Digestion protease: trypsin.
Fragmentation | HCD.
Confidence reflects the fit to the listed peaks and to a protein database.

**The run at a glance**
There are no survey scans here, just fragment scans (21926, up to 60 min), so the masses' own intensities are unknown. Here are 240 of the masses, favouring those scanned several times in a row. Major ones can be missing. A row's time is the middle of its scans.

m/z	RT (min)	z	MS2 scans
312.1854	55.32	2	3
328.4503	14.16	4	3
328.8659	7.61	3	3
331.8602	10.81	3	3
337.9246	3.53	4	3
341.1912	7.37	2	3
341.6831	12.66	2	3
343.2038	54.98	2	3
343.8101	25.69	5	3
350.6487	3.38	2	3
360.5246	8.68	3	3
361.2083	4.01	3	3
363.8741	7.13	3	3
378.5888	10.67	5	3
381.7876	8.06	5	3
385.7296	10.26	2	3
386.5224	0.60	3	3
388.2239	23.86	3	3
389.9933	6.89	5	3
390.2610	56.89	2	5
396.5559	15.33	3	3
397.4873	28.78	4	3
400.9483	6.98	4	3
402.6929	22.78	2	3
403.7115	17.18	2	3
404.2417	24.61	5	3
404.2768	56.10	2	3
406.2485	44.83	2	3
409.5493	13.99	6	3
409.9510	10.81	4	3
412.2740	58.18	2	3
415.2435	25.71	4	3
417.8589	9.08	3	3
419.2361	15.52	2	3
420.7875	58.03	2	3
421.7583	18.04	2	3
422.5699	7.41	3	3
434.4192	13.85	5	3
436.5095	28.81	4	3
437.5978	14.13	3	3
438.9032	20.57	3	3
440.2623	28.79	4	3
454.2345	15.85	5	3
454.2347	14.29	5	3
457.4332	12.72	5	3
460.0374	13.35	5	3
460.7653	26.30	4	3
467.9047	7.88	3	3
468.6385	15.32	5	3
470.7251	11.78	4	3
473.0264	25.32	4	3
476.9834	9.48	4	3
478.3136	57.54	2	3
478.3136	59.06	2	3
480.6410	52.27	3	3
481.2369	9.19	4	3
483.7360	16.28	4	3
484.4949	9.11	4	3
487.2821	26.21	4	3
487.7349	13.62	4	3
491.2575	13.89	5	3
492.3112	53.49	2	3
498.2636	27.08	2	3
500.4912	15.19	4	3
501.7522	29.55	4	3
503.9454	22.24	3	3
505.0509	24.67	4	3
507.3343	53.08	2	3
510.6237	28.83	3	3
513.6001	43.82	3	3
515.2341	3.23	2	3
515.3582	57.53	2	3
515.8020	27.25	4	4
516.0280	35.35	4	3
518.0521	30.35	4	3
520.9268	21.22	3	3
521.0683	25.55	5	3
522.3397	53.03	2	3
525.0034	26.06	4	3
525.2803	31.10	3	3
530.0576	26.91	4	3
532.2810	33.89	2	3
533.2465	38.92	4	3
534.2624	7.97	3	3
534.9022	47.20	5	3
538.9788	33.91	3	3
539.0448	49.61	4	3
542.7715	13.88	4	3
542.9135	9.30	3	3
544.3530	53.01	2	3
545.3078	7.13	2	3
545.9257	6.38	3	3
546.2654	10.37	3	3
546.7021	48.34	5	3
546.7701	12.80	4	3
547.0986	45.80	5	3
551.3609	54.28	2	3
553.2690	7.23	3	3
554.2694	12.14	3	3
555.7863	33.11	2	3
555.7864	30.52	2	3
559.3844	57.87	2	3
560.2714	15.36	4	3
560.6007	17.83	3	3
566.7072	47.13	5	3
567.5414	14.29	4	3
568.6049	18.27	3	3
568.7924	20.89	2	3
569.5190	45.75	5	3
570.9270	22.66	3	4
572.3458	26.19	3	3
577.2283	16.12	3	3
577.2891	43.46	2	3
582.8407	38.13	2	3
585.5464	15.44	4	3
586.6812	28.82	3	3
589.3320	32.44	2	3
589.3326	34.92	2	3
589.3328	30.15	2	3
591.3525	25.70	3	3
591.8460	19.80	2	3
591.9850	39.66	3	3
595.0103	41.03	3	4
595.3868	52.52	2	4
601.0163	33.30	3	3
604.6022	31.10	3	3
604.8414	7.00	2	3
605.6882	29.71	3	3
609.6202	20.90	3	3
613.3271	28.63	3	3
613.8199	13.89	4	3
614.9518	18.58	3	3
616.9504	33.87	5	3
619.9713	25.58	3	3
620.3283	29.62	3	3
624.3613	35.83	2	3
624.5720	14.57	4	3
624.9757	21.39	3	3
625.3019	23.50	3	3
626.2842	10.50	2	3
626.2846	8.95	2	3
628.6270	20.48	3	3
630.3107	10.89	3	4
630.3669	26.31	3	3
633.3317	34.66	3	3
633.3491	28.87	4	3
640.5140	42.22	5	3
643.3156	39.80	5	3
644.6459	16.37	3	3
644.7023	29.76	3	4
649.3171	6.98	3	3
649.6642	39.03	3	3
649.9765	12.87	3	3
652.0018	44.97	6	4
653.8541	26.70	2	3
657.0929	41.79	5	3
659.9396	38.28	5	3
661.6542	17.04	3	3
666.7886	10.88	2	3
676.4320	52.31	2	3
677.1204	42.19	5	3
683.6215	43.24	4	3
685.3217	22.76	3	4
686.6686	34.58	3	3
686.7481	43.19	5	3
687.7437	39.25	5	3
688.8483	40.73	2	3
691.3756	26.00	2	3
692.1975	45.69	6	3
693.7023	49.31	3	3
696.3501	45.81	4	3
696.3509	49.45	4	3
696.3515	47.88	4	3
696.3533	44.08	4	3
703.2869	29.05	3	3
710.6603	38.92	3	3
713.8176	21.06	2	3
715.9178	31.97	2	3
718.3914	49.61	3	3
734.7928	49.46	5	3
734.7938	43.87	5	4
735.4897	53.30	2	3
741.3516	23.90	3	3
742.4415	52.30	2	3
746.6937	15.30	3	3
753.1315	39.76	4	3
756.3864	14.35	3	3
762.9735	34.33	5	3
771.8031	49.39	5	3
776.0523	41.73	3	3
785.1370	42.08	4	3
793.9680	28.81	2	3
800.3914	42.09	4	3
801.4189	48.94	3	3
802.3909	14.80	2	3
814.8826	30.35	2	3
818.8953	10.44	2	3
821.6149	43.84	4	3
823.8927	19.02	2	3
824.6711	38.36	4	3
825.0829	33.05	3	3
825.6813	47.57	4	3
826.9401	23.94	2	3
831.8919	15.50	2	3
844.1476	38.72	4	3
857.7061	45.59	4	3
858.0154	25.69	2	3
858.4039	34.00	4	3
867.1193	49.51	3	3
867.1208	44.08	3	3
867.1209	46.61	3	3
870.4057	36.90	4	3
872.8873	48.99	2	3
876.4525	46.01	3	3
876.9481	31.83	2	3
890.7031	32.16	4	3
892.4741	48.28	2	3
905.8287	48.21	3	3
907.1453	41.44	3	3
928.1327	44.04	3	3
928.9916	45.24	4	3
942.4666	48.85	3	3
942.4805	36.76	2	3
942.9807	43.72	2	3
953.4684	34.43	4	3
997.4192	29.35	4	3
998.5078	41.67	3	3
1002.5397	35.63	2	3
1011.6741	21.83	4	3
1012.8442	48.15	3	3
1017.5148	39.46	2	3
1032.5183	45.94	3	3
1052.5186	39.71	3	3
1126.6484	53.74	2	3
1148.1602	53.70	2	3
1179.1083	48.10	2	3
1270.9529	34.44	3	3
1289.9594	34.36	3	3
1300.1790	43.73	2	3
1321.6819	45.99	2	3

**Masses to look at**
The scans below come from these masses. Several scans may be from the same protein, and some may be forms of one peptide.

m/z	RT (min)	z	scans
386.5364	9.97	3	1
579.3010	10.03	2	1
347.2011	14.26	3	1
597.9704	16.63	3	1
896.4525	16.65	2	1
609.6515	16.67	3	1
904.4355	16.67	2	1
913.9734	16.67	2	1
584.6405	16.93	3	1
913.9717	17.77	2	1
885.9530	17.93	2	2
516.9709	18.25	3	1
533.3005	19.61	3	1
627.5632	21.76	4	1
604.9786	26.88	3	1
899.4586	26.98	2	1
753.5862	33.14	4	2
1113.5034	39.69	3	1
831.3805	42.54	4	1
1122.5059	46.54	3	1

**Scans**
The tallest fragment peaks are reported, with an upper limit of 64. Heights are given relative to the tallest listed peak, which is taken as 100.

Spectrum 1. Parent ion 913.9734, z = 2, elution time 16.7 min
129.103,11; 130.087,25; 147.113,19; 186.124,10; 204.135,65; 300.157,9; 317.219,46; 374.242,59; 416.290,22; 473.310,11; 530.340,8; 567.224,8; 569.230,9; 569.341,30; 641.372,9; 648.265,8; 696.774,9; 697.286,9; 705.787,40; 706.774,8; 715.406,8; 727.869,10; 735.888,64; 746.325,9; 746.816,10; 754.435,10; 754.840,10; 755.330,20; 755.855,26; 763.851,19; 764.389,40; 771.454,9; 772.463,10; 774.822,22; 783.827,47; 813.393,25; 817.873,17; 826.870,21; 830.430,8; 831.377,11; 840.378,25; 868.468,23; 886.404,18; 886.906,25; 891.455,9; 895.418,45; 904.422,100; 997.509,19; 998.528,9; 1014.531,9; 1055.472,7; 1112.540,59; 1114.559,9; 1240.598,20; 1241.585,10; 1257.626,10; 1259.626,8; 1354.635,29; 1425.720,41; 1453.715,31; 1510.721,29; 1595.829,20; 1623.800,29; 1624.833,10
Peptide call: unidentified

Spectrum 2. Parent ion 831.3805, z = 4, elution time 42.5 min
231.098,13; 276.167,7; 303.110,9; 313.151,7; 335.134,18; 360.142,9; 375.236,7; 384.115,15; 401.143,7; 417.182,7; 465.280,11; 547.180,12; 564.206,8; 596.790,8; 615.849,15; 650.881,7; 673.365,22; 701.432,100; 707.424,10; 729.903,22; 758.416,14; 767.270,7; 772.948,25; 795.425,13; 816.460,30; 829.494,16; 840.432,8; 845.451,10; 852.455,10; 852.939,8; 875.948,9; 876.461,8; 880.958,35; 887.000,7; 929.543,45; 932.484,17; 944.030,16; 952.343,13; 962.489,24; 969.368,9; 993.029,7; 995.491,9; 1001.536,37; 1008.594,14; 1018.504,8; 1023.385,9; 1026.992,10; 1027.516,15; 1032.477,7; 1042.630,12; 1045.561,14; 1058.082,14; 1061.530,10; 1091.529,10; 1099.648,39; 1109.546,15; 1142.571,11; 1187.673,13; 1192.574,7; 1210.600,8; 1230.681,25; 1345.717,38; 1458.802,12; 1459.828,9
Peptide call: GGDGNYGYNAATEEYGNMIDMGILDPTKVTR - very high
Annotated peaks:
- TE internal, 231.098
- y2, 276.167
- GNM internal, 303.110
- GNY internal, 335.134
- TEE internal, 360.142
- y3, 375.236
- b5-NH3, 384.115
- b5, 401.143
- IDMG internal, 417.182
- y8++, 465.280
- b6-NH3, 547.180
- b6, 564.206
- y11++, 615.849
- y12++, 673.365
- y6, 701.432
- y13++, 729.903
- b8-NH3, 767.270
- y14++, 795.425
- y7, 816.460
- y16++, 880.958
- y8, 929.543
- b10-NH3, 952.343
- y17++, 962.489
- b10, 969.368
- y18-NH3++, 1018.504
- b11-NH3, 1023.385
- y9, 1042.630
- y19++, 1091.529
- y10, 1099.648
- y11, 1230.681
- y12, 1345.717
- y13, 1458.802

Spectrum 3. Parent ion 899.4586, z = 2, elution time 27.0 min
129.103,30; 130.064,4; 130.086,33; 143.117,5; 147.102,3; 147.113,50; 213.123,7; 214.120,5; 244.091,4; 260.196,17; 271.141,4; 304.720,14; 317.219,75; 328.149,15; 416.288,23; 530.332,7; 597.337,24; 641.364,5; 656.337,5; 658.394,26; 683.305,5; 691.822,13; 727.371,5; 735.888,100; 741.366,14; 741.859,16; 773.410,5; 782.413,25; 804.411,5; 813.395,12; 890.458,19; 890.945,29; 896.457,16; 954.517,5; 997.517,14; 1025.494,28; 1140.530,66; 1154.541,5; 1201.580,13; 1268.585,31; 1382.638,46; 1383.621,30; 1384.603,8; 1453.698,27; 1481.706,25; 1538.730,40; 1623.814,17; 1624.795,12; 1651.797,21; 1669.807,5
Peptide call: (fo)-LADLRGQNEDQNVGIK - moderate
Annotated peaks:
- y1-H2O, 129.103
- y1-NH3, 130.086
- y1, 147.113
- b2, 213.123
- NV internal, 214.120
- y2, 260.196
- NVG internal, 271.141
- y3, 317.219
- b3, 328.149
- y4, 416.288
- y5, 530.332
- b5, 597.337
- y6-NH3, 641.364
- y6, 658.394
- b12-NH3++, 683.305
- b12++, 691.822
- y13-NH3++, 727.371
- y13++, 735.888
- b13++, 741.366
- y7, 773.410
- b7, 782.413
- p-H2O++, 890.458
- p-NH3++, 890.945
- b8, 896.457
- b9, 1025.494
- b10, 1140.530
- y11, 1201.580
- b11, 1268.585
- b12, 1382.638
- a13, 1453.698
- b13, 1481.706
- b14, 1538.730
- a15, 1623.814
- b15, 1651.797

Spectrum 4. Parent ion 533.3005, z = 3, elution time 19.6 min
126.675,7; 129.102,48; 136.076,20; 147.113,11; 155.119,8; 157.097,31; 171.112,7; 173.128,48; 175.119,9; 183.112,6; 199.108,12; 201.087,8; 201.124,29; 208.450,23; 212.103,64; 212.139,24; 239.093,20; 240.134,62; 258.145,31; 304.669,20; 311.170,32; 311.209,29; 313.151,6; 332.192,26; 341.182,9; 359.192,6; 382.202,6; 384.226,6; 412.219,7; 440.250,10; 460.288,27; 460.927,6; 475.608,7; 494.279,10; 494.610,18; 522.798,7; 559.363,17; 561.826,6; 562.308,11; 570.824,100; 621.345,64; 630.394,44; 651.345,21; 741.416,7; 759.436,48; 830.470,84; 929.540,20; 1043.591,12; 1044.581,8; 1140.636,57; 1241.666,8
Peptide call: VGTVTPNVAEAVKNAK - very high
Annotated peaks:
- a2, 129.102
- y1, 147.113
- b2, 157.097
- VA internal, 171.112
- TP internal, 199.108
- AE internal, 201.087
- y2-NH3, 201.124
- PN internal, 212.103
- b3-H2O, 240.134
- b3, 258.145
- PNV internal, 311.170
- TPN internal, 313.151
- y3, 332.192
- GTVT internal, 359.192
- VTPN internal, 412.219
- b5-H2O, 440.250
- y4, 460.288
- y5, 559.363
- y11-H2O++, 561.826
- y11-NH3++, 562.308
- y11++, 570.824
- y12++, 621.345
- y6, 630.394
- b7-H2O, 651.345
- y7-H2O, 741.416
- y7, 759.436
- y8, 830.470
- y9, 929.540
- y10, 1043.591
- y11, 1140.636

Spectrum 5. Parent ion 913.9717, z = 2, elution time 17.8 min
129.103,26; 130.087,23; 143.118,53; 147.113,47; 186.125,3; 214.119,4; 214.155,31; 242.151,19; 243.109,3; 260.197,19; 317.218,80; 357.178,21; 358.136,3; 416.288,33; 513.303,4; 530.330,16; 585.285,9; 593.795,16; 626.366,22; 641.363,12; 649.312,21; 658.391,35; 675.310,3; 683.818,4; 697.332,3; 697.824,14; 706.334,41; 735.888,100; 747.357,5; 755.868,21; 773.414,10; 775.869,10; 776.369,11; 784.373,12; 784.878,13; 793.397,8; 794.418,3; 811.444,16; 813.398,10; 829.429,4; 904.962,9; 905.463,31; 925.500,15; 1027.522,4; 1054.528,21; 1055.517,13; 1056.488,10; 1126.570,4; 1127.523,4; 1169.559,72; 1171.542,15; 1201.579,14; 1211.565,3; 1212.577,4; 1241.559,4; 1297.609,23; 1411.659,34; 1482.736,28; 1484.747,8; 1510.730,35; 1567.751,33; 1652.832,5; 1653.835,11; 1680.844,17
Peptide call: (cam)-LADLRGQNEDQNVGIK - low
Annotated peaks:
- y1-H2O, 129.103
- y1-NH3, 130.087
- a1, 143.118
- y1, 147.113
- NV-CO internal, 186.125
- NV internal, 214.119
- a2, 214.155
- b2, 242.151
- QN internal, 243.109
- y2, 260.197
- y3, 317.218
- b3, 357.178
- DQN internal, 358.136
- y4, 416.288
- y5-NH3, 513.303
- y5, 530.330
- b10++, 585.285
- b5, 626.366
- y6-NH3, 641.363
- b11++, 649.312
- y6, 658.391
- b12-H2O++, 697.332
- b12-NH3++, 697.824
- b12++, 706.334
- y13++, 735.888
- b13-NH3++, 747.357
- b13++, 755.868
- y7, 773.414
- b14-NH3++, 775.869
- b14-NH3++ iso1, 776.369
- b14++, 784.373
- b14++ iso1, 784.878
- y14++, 793.397
- b7-NH3, 794.418
- b7, 811.444
- p-H2O++, 904.962
- p-NH3++, 905.463
- b9, 1054.528
- y10-NH3, 1127.523
- b10, 1169.559
- y11, 1201.579
- b11, 1297.609
- b12, 1411.659
- a13, 1482.736
- b13, 1510.730
- b14, 1567.751
- a15, 1652.832
- b15, 1680.844

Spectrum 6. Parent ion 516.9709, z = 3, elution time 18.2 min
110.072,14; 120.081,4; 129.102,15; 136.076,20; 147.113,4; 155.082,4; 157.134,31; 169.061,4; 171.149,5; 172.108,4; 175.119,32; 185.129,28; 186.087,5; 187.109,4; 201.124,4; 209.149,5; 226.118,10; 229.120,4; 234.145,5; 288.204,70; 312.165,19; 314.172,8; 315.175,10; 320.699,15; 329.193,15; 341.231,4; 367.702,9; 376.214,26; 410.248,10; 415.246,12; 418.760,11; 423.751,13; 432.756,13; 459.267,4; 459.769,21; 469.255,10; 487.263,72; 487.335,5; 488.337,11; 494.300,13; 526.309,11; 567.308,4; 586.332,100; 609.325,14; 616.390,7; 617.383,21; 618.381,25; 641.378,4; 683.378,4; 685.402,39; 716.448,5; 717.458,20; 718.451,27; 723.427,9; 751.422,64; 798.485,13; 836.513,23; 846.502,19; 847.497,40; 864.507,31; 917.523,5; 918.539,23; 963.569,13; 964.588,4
Peptide call: ALRQGPQIVVGTPGR - very high
Annotated peaks:
- GP internal, 155.082
- a2, 157.134
- y1, 175.119
- b2, 185.129
- QG internal, 186.087
- PQ internal, 226.118
- y3-NH3, 312.165
- y3, 329.193
- b3, 341.231
- b7-NH3++, 367.702
- b7++, 376.214
- b8-H2O++, 423.751
- b8++, 432.756
- y5-H2O, 469.255
- y5, 487.263
- b5, 526.309
- y6, 586.332
- y7, 685.402
- a7, 723.427
- b7, 751.422
- y8, 798.485
- a8, 836.513
- b8-H2O, 846.502
- b8, 864.507
- b9, 963.569

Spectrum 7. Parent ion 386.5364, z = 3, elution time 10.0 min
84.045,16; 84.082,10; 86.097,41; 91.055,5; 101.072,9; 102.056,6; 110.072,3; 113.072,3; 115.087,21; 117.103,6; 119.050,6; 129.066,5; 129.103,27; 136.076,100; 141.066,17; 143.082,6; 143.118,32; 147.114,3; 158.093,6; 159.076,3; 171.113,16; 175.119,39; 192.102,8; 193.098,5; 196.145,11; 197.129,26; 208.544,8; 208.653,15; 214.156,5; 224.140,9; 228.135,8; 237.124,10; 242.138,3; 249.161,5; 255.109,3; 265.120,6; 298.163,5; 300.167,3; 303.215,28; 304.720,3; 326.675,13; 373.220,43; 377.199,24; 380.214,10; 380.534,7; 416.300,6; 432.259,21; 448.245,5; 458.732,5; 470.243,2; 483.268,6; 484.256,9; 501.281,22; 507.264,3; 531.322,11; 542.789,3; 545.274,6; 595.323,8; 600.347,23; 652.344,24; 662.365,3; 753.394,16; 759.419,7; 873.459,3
Peptide call: QLYTGYEKR - very high
Annotated peaks:
- immonium E-H2O, 84.045
- immonium K-NH3, 84.082
- immonium L/I, 86.097
- a1, 101.072
- immonium E, 102.056
- immonium Y, 136.076
- TG-H2O internal, 141.066
- y1-NH3, 158.093
- TG internal, 159.076
- y1, 175.119
- a2, 214.156
- b2-H2O, 224.140
- YT-CO internal, 237.124
- YT internal, 265.120
- y4++, 298.163
- y2, 303.215
- y5++, 326.675
- y6++, 377.199
- p-H2O+++, 380.534
- y3, 432.259
- y7++, 458.732
- b5-H2O, 545.274
- y4, 595.323
- y5, 652.344
- y6, 753.394

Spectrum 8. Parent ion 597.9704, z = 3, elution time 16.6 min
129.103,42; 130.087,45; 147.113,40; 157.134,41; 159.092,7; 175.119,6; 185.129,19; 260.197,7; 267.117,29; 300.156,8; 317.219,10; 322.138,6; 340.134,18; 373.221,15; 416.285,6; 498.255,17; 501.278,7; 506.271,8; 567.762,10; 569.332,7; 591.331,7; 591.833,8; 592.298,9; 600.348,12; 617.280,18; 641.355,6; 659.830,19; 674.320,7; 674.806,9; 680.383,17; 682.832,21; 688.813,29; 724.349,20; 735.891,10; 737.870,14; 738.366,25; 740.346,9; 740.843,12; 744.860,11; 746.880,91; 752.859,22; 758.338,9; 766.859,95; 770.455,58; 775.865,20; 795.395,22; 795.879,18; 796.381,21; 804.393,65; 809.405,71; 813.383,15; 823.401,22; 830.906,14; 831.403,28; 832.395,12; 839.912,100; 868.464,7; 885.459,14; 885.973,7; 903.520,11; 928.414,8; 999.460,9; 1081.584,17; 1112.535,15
Peptide call: LADLRGQNEDQNVGIK and a sodium ion in place of a proton (+21.982 Da), position not fixed by the fragments - high
Annotated peaks:
- y1-H2O, 129.103
- y1-NH3, 130.087
- y1, 147.113
- a2, 157.134
- b2, 185.129
- y2, 260.197
- b3, 300.156
- y3, 317.219
- y4, 416.285
- y13+++, 498.255
- b10++, 567.762
- p-NH3+++, 592.298
- b12++, 688.813
- y13-H2O++, 737.870
- y13-NH3++, 738.366
- y13++, 746.880
- b14-NH3++, 758.338
- b14++, 766.859
- y7, 795.395
- y14-NH3++, 795.879
- y14-NH3++ iso1, 796.381
- y14++, 804.393
- b15++, 823.401
- y15-H2O++, 830.906
- y15-NH3++, 831.403
- y15++, 839.912
- b8, 868.464

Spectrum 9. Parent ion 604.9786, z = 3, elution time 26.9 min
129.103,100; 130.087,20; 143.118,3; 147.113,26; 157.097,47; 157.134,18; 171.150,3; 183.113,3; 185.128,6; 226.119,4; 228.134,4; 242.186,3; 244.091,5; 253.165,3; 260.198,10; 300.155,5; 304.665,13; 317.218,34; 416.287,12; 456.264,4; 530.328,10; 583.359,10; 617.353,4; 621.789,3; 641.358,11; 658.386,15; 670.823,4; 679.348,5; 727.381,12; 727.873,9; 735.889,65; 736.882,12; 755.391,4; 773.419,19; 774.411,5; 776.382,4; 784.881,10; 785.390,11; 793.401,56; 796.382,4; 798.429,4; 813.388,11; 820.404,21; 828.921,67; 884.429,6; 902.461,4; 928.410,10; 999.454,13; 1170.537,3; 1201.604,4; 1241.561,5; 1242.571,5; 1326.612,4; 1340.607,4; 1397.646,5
Relative to scan 8, the neutral mass is about 21.02 Da heavier. The peaks in common include that scan's y1, y2, y3 and y4.
Peptide call: (carb)-LADLRGQNEDQNVGIK - high
Annotated peaks:
- a1, 129.103
- y1-NH3, 130.087
- y1, 147.113
- b1, 157.097
- b2, 228.134
- y2-H2O, 242.186
- y2, 260.198
- ADL internal, 300.155
- y3, 317.218
- y4, 416.287
- y5, 530.328
- y6-NH3, 641.358
- y6, 658.386
- y12++, 679.348
- y13-NH3++, 727.381
- y13++, 735.889
- y7, 773.419
- y14-NH3++, 784.881
- y14-NH3++ iso1, 785.390
- y14++, 793.401
- y15-NH3++, 820.404
- y15++, 828.921
- y8, 902.461
- b12, 1397.646

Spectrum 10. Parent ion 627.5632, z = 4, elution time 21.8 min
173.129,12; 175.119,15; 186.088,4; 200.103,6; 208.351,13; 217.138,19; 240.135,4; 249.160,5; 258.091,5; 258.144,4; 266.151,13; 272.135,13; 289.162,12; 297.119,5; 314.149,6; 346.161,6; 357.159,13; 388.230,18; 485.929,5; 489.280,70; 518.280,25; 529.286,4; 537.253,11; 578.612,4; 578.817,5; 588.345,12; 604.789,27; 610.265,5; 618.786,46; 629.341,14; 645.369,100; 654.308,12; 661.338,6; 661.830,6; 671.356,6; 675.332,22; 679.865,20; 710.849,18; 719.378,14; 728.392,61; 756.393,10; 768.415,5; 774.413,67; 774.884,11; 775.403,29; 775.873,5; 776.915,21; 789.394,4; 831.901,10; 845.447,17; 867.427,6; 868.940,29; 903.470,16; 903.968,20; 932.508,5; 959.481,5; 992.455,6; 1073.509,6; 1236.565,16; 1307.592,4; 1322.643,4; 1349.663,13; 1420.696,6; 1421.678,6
Peptide call: LMKEDRDANYIAQNAEGVTVNR - very high
Annotated peaks:
- y1, 175.119
- AN internal, 186.088
- AQ internal, 200.103
- a2, 217.138
- KE-H2O internal, 240.135
- KE internal, 258.144
- y2-NH3, 272.135
- y2, 289.162
- AQN internal, 314.149
- y3, 388.230
- y4, 489.280
- b9++, 537.253
- b15+++, 578.612
- y5, 588.345
- b10-NH3++, 610.265
- b10++, 618.786
- y6, 645.369
- b11++, 675.332
- b12++, 710.849
- y7-H2O, 756.393
- y7, 774.413
- b13++, 774.884
- b14++, 831.901
- y8, 845.447
- b15++, 867.427
- b8, 959.481
- b9, 1073.509
- b10, 1236.565
- b11, 1349.663
- b12, 1420.696

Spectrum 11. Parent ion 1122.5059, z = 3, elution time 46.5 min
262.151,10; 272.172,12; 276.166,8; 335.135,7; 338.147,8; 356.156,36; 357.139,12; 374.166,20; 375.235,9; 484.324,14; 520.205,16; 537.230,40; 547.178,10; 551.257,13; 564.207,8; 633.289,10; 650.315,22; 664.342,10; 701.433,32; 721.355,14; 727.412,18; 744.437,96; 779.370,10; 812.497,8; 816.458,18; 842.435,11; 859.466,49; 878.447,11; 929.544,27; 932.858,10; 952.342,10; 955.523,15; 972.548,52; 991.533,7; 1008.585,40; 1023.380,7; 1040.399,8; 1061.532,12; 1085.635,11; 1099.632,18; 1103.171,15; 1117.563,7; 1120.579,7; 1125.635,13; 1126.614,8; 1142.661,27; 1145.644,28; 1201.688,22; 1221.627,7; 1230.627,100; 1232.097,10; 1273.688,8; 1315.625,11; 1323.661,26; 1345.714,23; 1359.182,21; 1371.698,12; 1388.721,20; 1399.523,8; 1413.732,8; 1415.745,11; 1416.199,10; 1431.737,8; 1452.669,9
Peptide call: GGDGNYGYNAATEEYGNMIDMGILDPTK(carb)VTR - low
Annotated peaks:
- y2, 276.166
- GNY internal, 335.135
- y3, 375.235
- b6-NH3, 547.178
- b6, 564.207
- y6-NH3, 727.412
- y6, 744.437
- y7-NH3, 842.435
- y7, 859.466
- b10-NH3, 952.342
- y8-NH3, 955.523
- y8, 972.548
- b11-NH3, 1023.380
- b11, 1040.399
- y9, 1085.635
- y10-NH3, 1125.635
- y10, 1142.661
- y11, 1273.688
- y12-NH3, 1371.698
- y12, 1388.721
- b14, 1399.523

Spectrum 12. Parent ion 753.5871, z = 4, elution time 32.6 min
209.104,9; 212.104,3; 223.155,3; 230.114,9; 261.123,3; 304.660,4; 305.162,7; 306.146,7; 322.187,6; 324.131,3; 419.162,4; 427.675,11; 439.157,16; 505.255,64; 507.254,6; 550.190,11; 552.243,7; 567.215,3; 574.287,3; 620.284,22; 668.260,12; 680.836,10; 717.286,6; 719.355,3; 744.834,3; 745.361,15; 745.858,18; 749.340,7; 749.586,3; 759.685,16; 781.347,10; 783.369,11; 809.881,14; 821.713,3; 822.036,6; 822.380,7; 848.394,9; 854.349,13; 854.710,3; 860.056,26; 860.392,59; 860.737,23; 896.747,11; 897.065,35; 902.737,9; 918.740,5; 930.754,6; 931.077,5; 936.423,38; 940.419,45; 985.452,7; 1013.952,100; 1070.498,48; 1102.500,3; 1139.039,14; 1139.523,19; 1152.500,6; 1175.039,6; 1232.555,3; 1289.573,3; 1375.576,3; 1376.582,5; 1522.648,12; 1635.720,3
Peptide call: GFTQDDAHIFC(cam)TEEQIRDEVN(deam)GC(cam)IR - very high
Annotated peaks:
- AH internal, 209.104
- TQ-H2O internal, 212.104
- TQ internal, 230.114
- b3, 306.146
- AHI internal, 322.187
- DAH internal, 324.131
- b8-H2O++, 427.675
- DDAH internal, 439.157
- y4, 505.255
- y5, 620.284
- y11++, 680.836
- b7-H2O, 717.286
- y6, 719.355
- y12++, 745.361
- y12++ iso1, 745.858
- p-NH3++++, 749.340
- p-NH3++++ iso1, 749.586
- y18+++, 759.685
- y19+++, 783.369
- y13++, 809.881
- y20+++, 821.713
- y7, 848.394
- b8-H2O, 854.349
- y21+++, 860.056
- y14++, 860.392
- y22+++, 902.737
- y23+++, 936.423
- y15++, 940.419
- b9, 985.452
- y16++, 1013.952
- y17++, 1070.498
- y9-NH3, 1102.500
- y18++, 1139.039
- y21++, 1289.573
- b12-H2O, 1375.576
- b12-NH3, 1376.582
- b13, 1522.648

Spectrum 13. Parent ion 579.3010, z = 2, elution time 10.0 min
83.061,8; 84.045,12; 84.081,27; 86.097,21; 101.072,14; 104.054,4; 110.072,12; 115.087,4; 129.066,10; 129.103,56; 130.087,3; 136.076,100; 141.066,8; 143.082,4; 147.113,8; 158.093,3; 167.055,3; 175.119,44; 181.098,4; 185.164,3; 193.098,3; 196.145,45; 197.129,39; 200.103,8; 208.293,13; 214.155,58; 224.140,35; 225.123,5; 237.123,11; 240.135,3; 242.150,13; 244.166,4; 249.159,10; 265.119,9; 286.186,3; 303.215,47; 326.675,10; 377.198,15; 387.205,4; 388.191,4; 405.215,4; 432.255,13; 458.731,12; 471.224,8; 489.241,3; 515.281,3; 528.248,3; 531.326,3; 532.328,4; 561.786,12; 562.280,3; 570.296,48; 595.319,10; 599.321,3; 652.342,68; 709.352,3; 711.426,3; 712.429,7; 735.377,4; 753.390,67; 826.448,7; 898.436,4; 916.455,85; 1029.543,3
Same neutral mass as scan 7, in a different charge state and at about the same time. Shared peaks include scan 7's y2, y3, y4, y5, y5++, y6, y6++ and y7++.
Peptide call: QLYTGYEKR - very high
Annotated peaks:
- immonium E-H2O, 84.045
- immonium K-NH3, 84.081
- immonium L/I, 86.097
- a1, 101.072
- immonium Y, 136.076
- y1-NH3, 158.093
- y1, 175.119
- a2, 214.155
- b2-H2O, 224.140
- b2-NH3, 225.123
- YT-CO internal, 237.123
- b2, 242.150
- YT internal, 265.119
- y2-NH3, 286.186
- y2, 303.215
- y5++, 326.675
- y6++, 377.198
- b3-H2O, 387.205
- b3-NH3, 388.191
- b3, 405.215
- y3, 432.255
- y7++, 458.731
- p-H2O++, 570.296
- y4, 595.319
- y5, 652.342
- y6-H2O, 735.377
- y6, 753.390
- y7-H2O, 898.436
- y7, 916.455
- y8, 1029.543

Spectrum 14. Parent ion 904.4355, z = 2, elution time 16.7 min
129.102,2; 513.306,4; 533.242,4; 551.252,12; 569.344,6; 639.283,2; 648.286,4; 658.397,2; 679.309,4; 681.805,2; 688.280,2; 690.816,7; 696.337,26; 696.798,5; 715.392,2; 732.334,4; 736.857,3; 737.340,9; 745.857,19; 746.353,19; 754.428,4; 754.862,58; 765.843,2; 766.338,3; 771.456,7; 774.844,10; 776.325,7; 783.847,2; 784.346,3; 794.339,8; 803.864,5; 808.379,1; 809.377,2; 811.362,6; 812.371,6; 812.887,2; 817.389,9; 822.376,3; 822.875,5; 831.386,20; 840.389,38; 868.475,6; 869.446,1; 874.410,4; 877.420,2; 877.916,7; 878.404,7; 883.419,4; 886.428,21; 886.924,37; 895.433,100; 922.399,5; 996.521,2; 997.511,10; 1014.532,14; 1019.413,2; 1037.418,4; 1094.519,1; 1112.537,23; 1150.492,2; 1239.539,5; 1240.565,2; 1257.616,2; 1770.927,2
Relative to scan 8, the neutral mass is about 15.97 Da heavier. The peaks in common include scan 8's b8. Moved by the same mass, divided by the ion's charge: that scan's b12++ to 696.798, b14++ to 774.844, b15++ to 831.386, y7 to 811.362, y13++ to 754.862.
Peptide call: LADLRGQNEDQNVGIK, carrying a calcium ion in place of two protons (+37.947 Da) at an undetermined site - high
Annotated peaks:
- y1-H2O, 129.102
- y5-NH3, 513.306
- b5, 569.344
- y6, 658.397
- b12-NH3++, 688.280
- b12++, 696.798
- b13-H2O++, 737.340
- y13-H2O++, 745.857
- y13-NH3++, 746.353
- b7, 754.428
- y13++, 754.862
- b14-H2O++, 765.843
- b14-NH3++, 766.338
- b14++, 774.844
- y7-NH3, 794.339
- y14-NH3++, 803.864
- y7, 811.362
- y14++, 812.371
- b15-H2O++, 822.376
- b15-NH3++, 822.875
- b15++, 831.386
- b8, 868.475
- p-H2O++, 895.433
- y8-H2O, 922.399
- b9, 997.511
- y9-NH3, 1037.418
- b10, 1150.492
- y11, 1239.539

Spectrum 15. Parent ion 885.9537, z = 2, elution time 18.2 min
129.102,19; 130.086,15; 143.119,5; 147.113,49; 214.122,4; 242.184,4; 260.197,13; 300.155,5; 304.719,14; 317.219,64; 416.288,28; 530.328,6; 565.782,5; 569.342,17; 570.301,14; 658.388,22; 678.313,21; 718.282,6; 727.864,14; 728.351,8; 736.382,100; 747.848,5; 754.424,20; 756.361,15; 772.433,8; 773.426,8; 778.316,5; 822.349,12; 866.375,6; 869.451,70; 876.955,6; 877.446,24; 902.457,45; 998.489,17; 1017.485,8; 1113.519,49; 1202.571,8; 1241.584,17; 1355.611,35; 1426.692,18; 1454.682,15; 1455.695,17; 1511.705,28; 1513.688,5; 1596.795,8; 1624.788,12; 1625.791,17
Against scan 8, the neutral mass is about 21.00 Da lighter. Shared peaks include scan 8's b3, y1, y2, y3 and y4. Shifted by that mass, divided by the ion's charge: that scan's b12++ to 678.313, b14++ to 756.361, y13++ to 736.382.
Peptide call: LADLRGQN(deam)EDQNVGIK - very high
Annotated peaks:
- y1-H2O, 129.102
- y1-NH3, 130.086
- y1, 147.113
- y2-H2O, 242.184
- y2, 260.197
- b3, 300.155
- y3, 317.219
- y4, 416.288
- y5, 530.328
- b5, 569.342
- y6, 658.388
- b12++, 678.313
- y13-NH3++, 727.864
- y13++, 736.382
- b14-NH3++, 747.848
- b7, 754.424
- b14++, 756.361
- y7, 773.426
- b8, 869.451
- p-H2O++, 876.955
- p-NH3++, 877.446
- y8, 902.457
- b9, 998.489
- y9, 1017.485
- b10, 1113.519
- y11, 1202.571
- b11, 1241.584
- b12, 1355.611
- a13, 1426.692
- b13, 1454.682
- b13 iso1, 1455.695
- b14, 1511.705
- a15, 1596.795
- b15, 1624.788
- b15 iso1, 1625.791

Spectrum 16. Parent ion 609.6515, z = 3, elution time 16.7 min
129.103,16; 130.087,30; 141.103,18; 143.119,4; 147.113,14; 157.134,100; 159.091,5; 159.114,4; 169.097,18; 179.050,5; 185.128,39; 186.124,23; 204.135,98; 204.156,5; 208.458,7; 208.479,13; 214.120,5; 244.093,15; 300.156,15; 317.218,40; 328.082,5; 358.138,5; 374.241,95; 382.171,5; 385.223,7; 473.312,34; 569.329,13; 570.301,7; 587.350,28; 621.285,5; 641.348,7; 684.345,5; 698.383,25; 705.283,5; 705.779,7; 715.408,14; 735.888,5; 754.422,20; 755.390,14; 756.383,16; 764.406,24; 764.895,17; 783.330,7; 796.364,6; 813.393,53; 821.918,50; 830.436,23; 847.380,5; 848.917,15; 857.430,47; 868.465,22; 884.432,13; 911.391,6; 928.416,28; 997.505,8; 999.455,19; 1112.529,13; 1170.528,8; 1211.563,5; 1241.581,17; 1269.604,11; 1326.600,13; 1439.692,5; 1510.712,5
Peptide call: no reliable match

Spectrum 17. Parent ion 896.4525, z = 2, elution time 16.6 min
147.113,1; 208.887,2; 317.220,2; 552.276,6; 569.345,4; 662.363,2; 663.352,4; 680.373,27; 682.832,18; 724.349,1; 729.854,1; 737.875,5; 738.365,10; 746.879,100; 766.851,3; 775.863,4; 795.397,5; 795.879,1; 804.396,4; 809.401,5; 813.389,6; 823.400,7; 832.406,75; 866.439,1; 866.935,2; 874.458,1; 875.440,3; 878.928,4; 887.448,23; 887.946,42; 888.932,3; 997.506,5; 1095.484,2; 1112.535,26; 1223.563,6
Same neutral mass and time as scan 8, whose b14++, b15++, y3, y7, y13++ and y14++ recur. So this is probably the same peptide, although on its own this scan gives no match.
Peptide call: unknown

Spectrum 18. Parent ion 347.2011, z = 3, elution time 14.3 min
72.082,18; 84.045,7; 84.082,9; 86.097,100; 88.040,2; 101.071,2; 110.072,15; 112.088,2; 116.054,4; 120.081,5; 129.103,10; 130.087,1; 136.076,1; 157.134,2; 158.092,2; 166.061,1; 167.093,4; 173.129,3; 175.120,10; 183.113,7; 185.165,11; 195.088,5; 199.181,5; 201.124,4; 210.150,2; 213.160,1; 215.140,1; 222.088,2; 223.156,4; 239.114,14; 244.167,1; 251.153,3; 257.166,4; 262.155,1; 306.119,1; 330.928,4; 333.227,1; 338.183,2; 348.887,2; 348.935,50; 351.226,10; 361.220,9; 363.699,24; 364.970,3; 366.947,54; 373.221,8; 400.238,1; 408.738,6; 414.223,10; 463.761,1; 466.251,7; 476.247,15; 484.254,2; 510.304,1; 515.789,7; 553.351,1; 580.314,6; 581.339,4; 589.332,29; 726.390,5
Peptide call: LVTHLDVSR - very high
Annotated peaks:
- immonium V, 72.082
- immonium L/I, 86.097
- immonium D, 88.040
- immonium H, 110.072
- immonium R-NH3, 112.088
- y1-NH3, 158.092
- VT-CO internal, 173.129
- y1, 175.120
- VT-H2O internal, 183.113
- a2, 185.165
- VT internal, 201.124
- b2, 213.160
- HL-CO internal, 223.156
- TH internal, 239.114
- HL internal, 251.153
- y2, 262.155
- VTH internal, 338.183
- y3, 361.220
- y6++, 363.699
- y7++, 414.223
- y8++, 463.761
- y4, 476.247
- y5, 589.332
- y6, 726.390

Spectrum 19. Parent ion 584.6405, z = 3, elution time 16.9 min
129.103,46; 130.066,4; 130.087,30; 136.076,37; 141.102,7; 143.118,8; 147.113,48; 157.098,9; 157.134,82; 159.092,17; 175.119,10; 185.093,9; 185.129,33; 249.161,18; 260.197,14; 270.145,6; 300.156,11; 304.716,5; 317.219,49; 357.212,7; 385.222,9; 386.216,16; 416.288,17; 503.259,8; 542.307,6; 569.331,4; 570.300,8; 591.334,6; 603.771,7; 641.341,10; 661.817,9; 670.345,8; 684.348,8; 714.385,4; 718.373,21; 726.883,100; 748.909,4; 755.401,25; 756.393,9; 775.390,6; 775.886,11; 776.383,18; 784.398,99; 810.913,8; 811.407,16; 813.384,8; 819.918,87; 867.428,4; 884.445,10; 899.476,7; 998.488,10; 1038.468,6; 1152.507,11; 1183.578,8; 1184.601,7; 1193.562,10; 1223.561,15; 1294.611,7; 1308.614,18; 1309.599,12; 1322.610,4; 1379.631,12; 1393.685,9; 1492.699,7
Relative to scan 15, this peptide measures about 18.99 Da lighter. Shared peaks include scan 15's b3, y1, y2, y3 and y4. Moved by the same mass, divided by the ion's charge: that scan's b14 to 1492.699, y9 to 998.488, y11 to 1183.578, y13++ to 726.883.
Peptide call: LADLRGQNED(-h2o)QNVGIK - moderate; LADLRGQNE(-h2o)DQNVGIK - very low
Annotated peaks (first sequence):
- y1-H2O, 129.103
- y1-NH3, 130.087
- y1, 147.113
- VG internal, 157.098
- a2, 157.134
- b2, 185.129
- y2, 260.197
- b3, 300.156
- y3, 317.219
- DLR internal, 385.222
- y4, 416.288
- y12-NH3++, 661.817
- y12++, 670.345
- y13-NH3++, 718.373
- y13++, 726.883
- y7, 755.401
- y14-H2O++, 775.390
- y14-NH3++, 775.886
- y14-NH3++ iso1, 776.383
- y14++, 784.398
- y15-H2O++, 810.913
- y15-NH3++, 811.407
- y15++, 819.918
- y8-NH3, 867.428
- y8, 884.445
- y9, 998.488
- y11, 1183.578
- b14, 1492.699

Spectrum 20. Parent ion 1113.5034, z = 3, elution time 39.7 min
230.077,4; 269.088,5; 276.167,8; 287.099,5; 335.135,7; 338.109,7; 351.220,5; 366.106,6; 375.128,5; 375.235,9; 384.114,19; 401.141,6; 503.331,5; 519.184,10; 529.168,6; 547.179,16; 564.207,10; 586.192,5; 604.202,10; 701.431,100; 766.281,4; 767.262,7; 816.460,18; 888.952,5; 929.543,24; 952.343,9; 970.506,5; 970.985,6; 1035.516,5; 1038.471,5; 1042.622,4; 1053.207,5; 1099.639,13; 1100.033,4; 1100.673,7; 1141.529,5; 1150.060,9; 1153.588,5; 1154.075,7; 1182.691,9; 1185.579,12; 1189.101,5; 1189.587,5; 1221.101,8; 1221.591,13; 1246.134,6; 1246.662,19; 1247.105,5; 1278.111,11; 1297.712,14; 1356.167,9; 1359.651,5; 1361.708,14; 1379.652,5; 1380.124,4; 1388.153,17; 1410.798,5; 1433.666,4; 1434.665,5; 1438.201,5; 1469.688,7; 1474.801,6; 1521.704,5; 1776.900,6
Compared with scan 2, the neutral mass is about 16.00 Da heavier. The peaks in common include scan 2's b6, y2, y3, y6, y7, y8, y9 and y10. Shifted by that mass, divided by the ion's charge: that scan's y12 to 1361.708, y13 to 1474.801, y16++ to 888.952.
Peptide call: GGDGNYGYNAATEEYGNMIDM(ox)GILDPTKVTR - very high
Annotated peaks:
- b3, 230.077
- b4-H2O, 269.088
- y2, 276.167
- b4, 287.099
- GNY internal, 335.135
- y6++, 351.220
- y3, 375.235
- b5-NH3, 384.114
- b5, 401.141
- y4, 503.331
- b6-NH3, 547.179
- b6, 564.207
- b7-NH3, 604.202
- y6, 701.431
- b8-H2O, 766.281
- b8-NH3, 767.262
- y7, 816.460
- y16++, 888.952
- y8, 929.543
- b10-NH3, 952.343
- y9, 1042.622
- y10, 1099.639
- y20-NH3++, 1141.529
- y20++, 1150.060
- y11-CH4SO, 1182.691
- y21++, 1185.579
- y22++, 1221.101
- y23++, 1278.111
- y12-CH4SO, 1297.712
- y24++, 1359.651
- y12, 1361.708
- y25-NH3++, 1379.652
- y25++, 1388.153
- y13-CH4SO, 1410.798
- y26++, 1469.688
- y13, 1474.801
- y16, 1776.900

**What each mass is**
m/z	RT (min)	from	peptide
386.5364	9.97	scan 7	QLYTGYEKR
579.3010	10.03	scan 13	QLYTGYEKR
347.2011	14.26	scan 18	LVTHLDVSR
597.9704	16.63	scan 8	LADLRGQNEDQNVGIK plus a sodium ion in place of a proton (+21.982 Da), site not determined
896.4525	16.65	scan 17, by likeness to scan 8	LADLRGQNEDQNVGIK + a sodium ion in place of a proton (+21.982 Da) (site open)
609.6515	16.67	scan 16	not assigned
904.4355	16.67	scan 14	LADLRGQNEDQNVGIK plus a calcium ion in place of two protons (+37.947 Da), site not determined
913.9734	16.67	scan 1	not assigned
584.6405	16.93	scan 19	LADLRGQNED(-h2o)QNVGIK (site uncertain)
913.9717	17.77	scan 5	(cam)-LADLRGQNEDQNVGIK (only a guess)
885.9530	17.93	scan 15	LADLRGQN(deam)EDQNVGIK
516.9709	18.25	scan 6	ALRQGPQIVVGTPGR
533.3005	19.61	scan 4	VGTVTPNVAEAVKNAK
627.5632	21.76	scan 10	LMKEDRDANYIAQNAEGVTVNR
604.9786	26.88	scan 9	(carb)-LADLRGQNEDQNVGIK
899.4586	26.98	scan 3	(fo)-LADLRGQNEDQNVGIK (uncertain)
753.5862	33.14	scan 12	GFTQDDAHIFC(cam)TEEQIRDEVN(deam)GC(cam)IR
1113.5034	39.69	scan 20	GGDGNYGYNAATEEYGNMIDM(ox)GILDPTKVTR
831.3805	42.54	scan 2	GGDGNYGYNAATEEYGNMIDMGILDPTKVTR
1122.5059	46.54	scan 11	GGDGNYGYNAATEEYGNMIDMGILDPTK(carb)VTR (only a guess)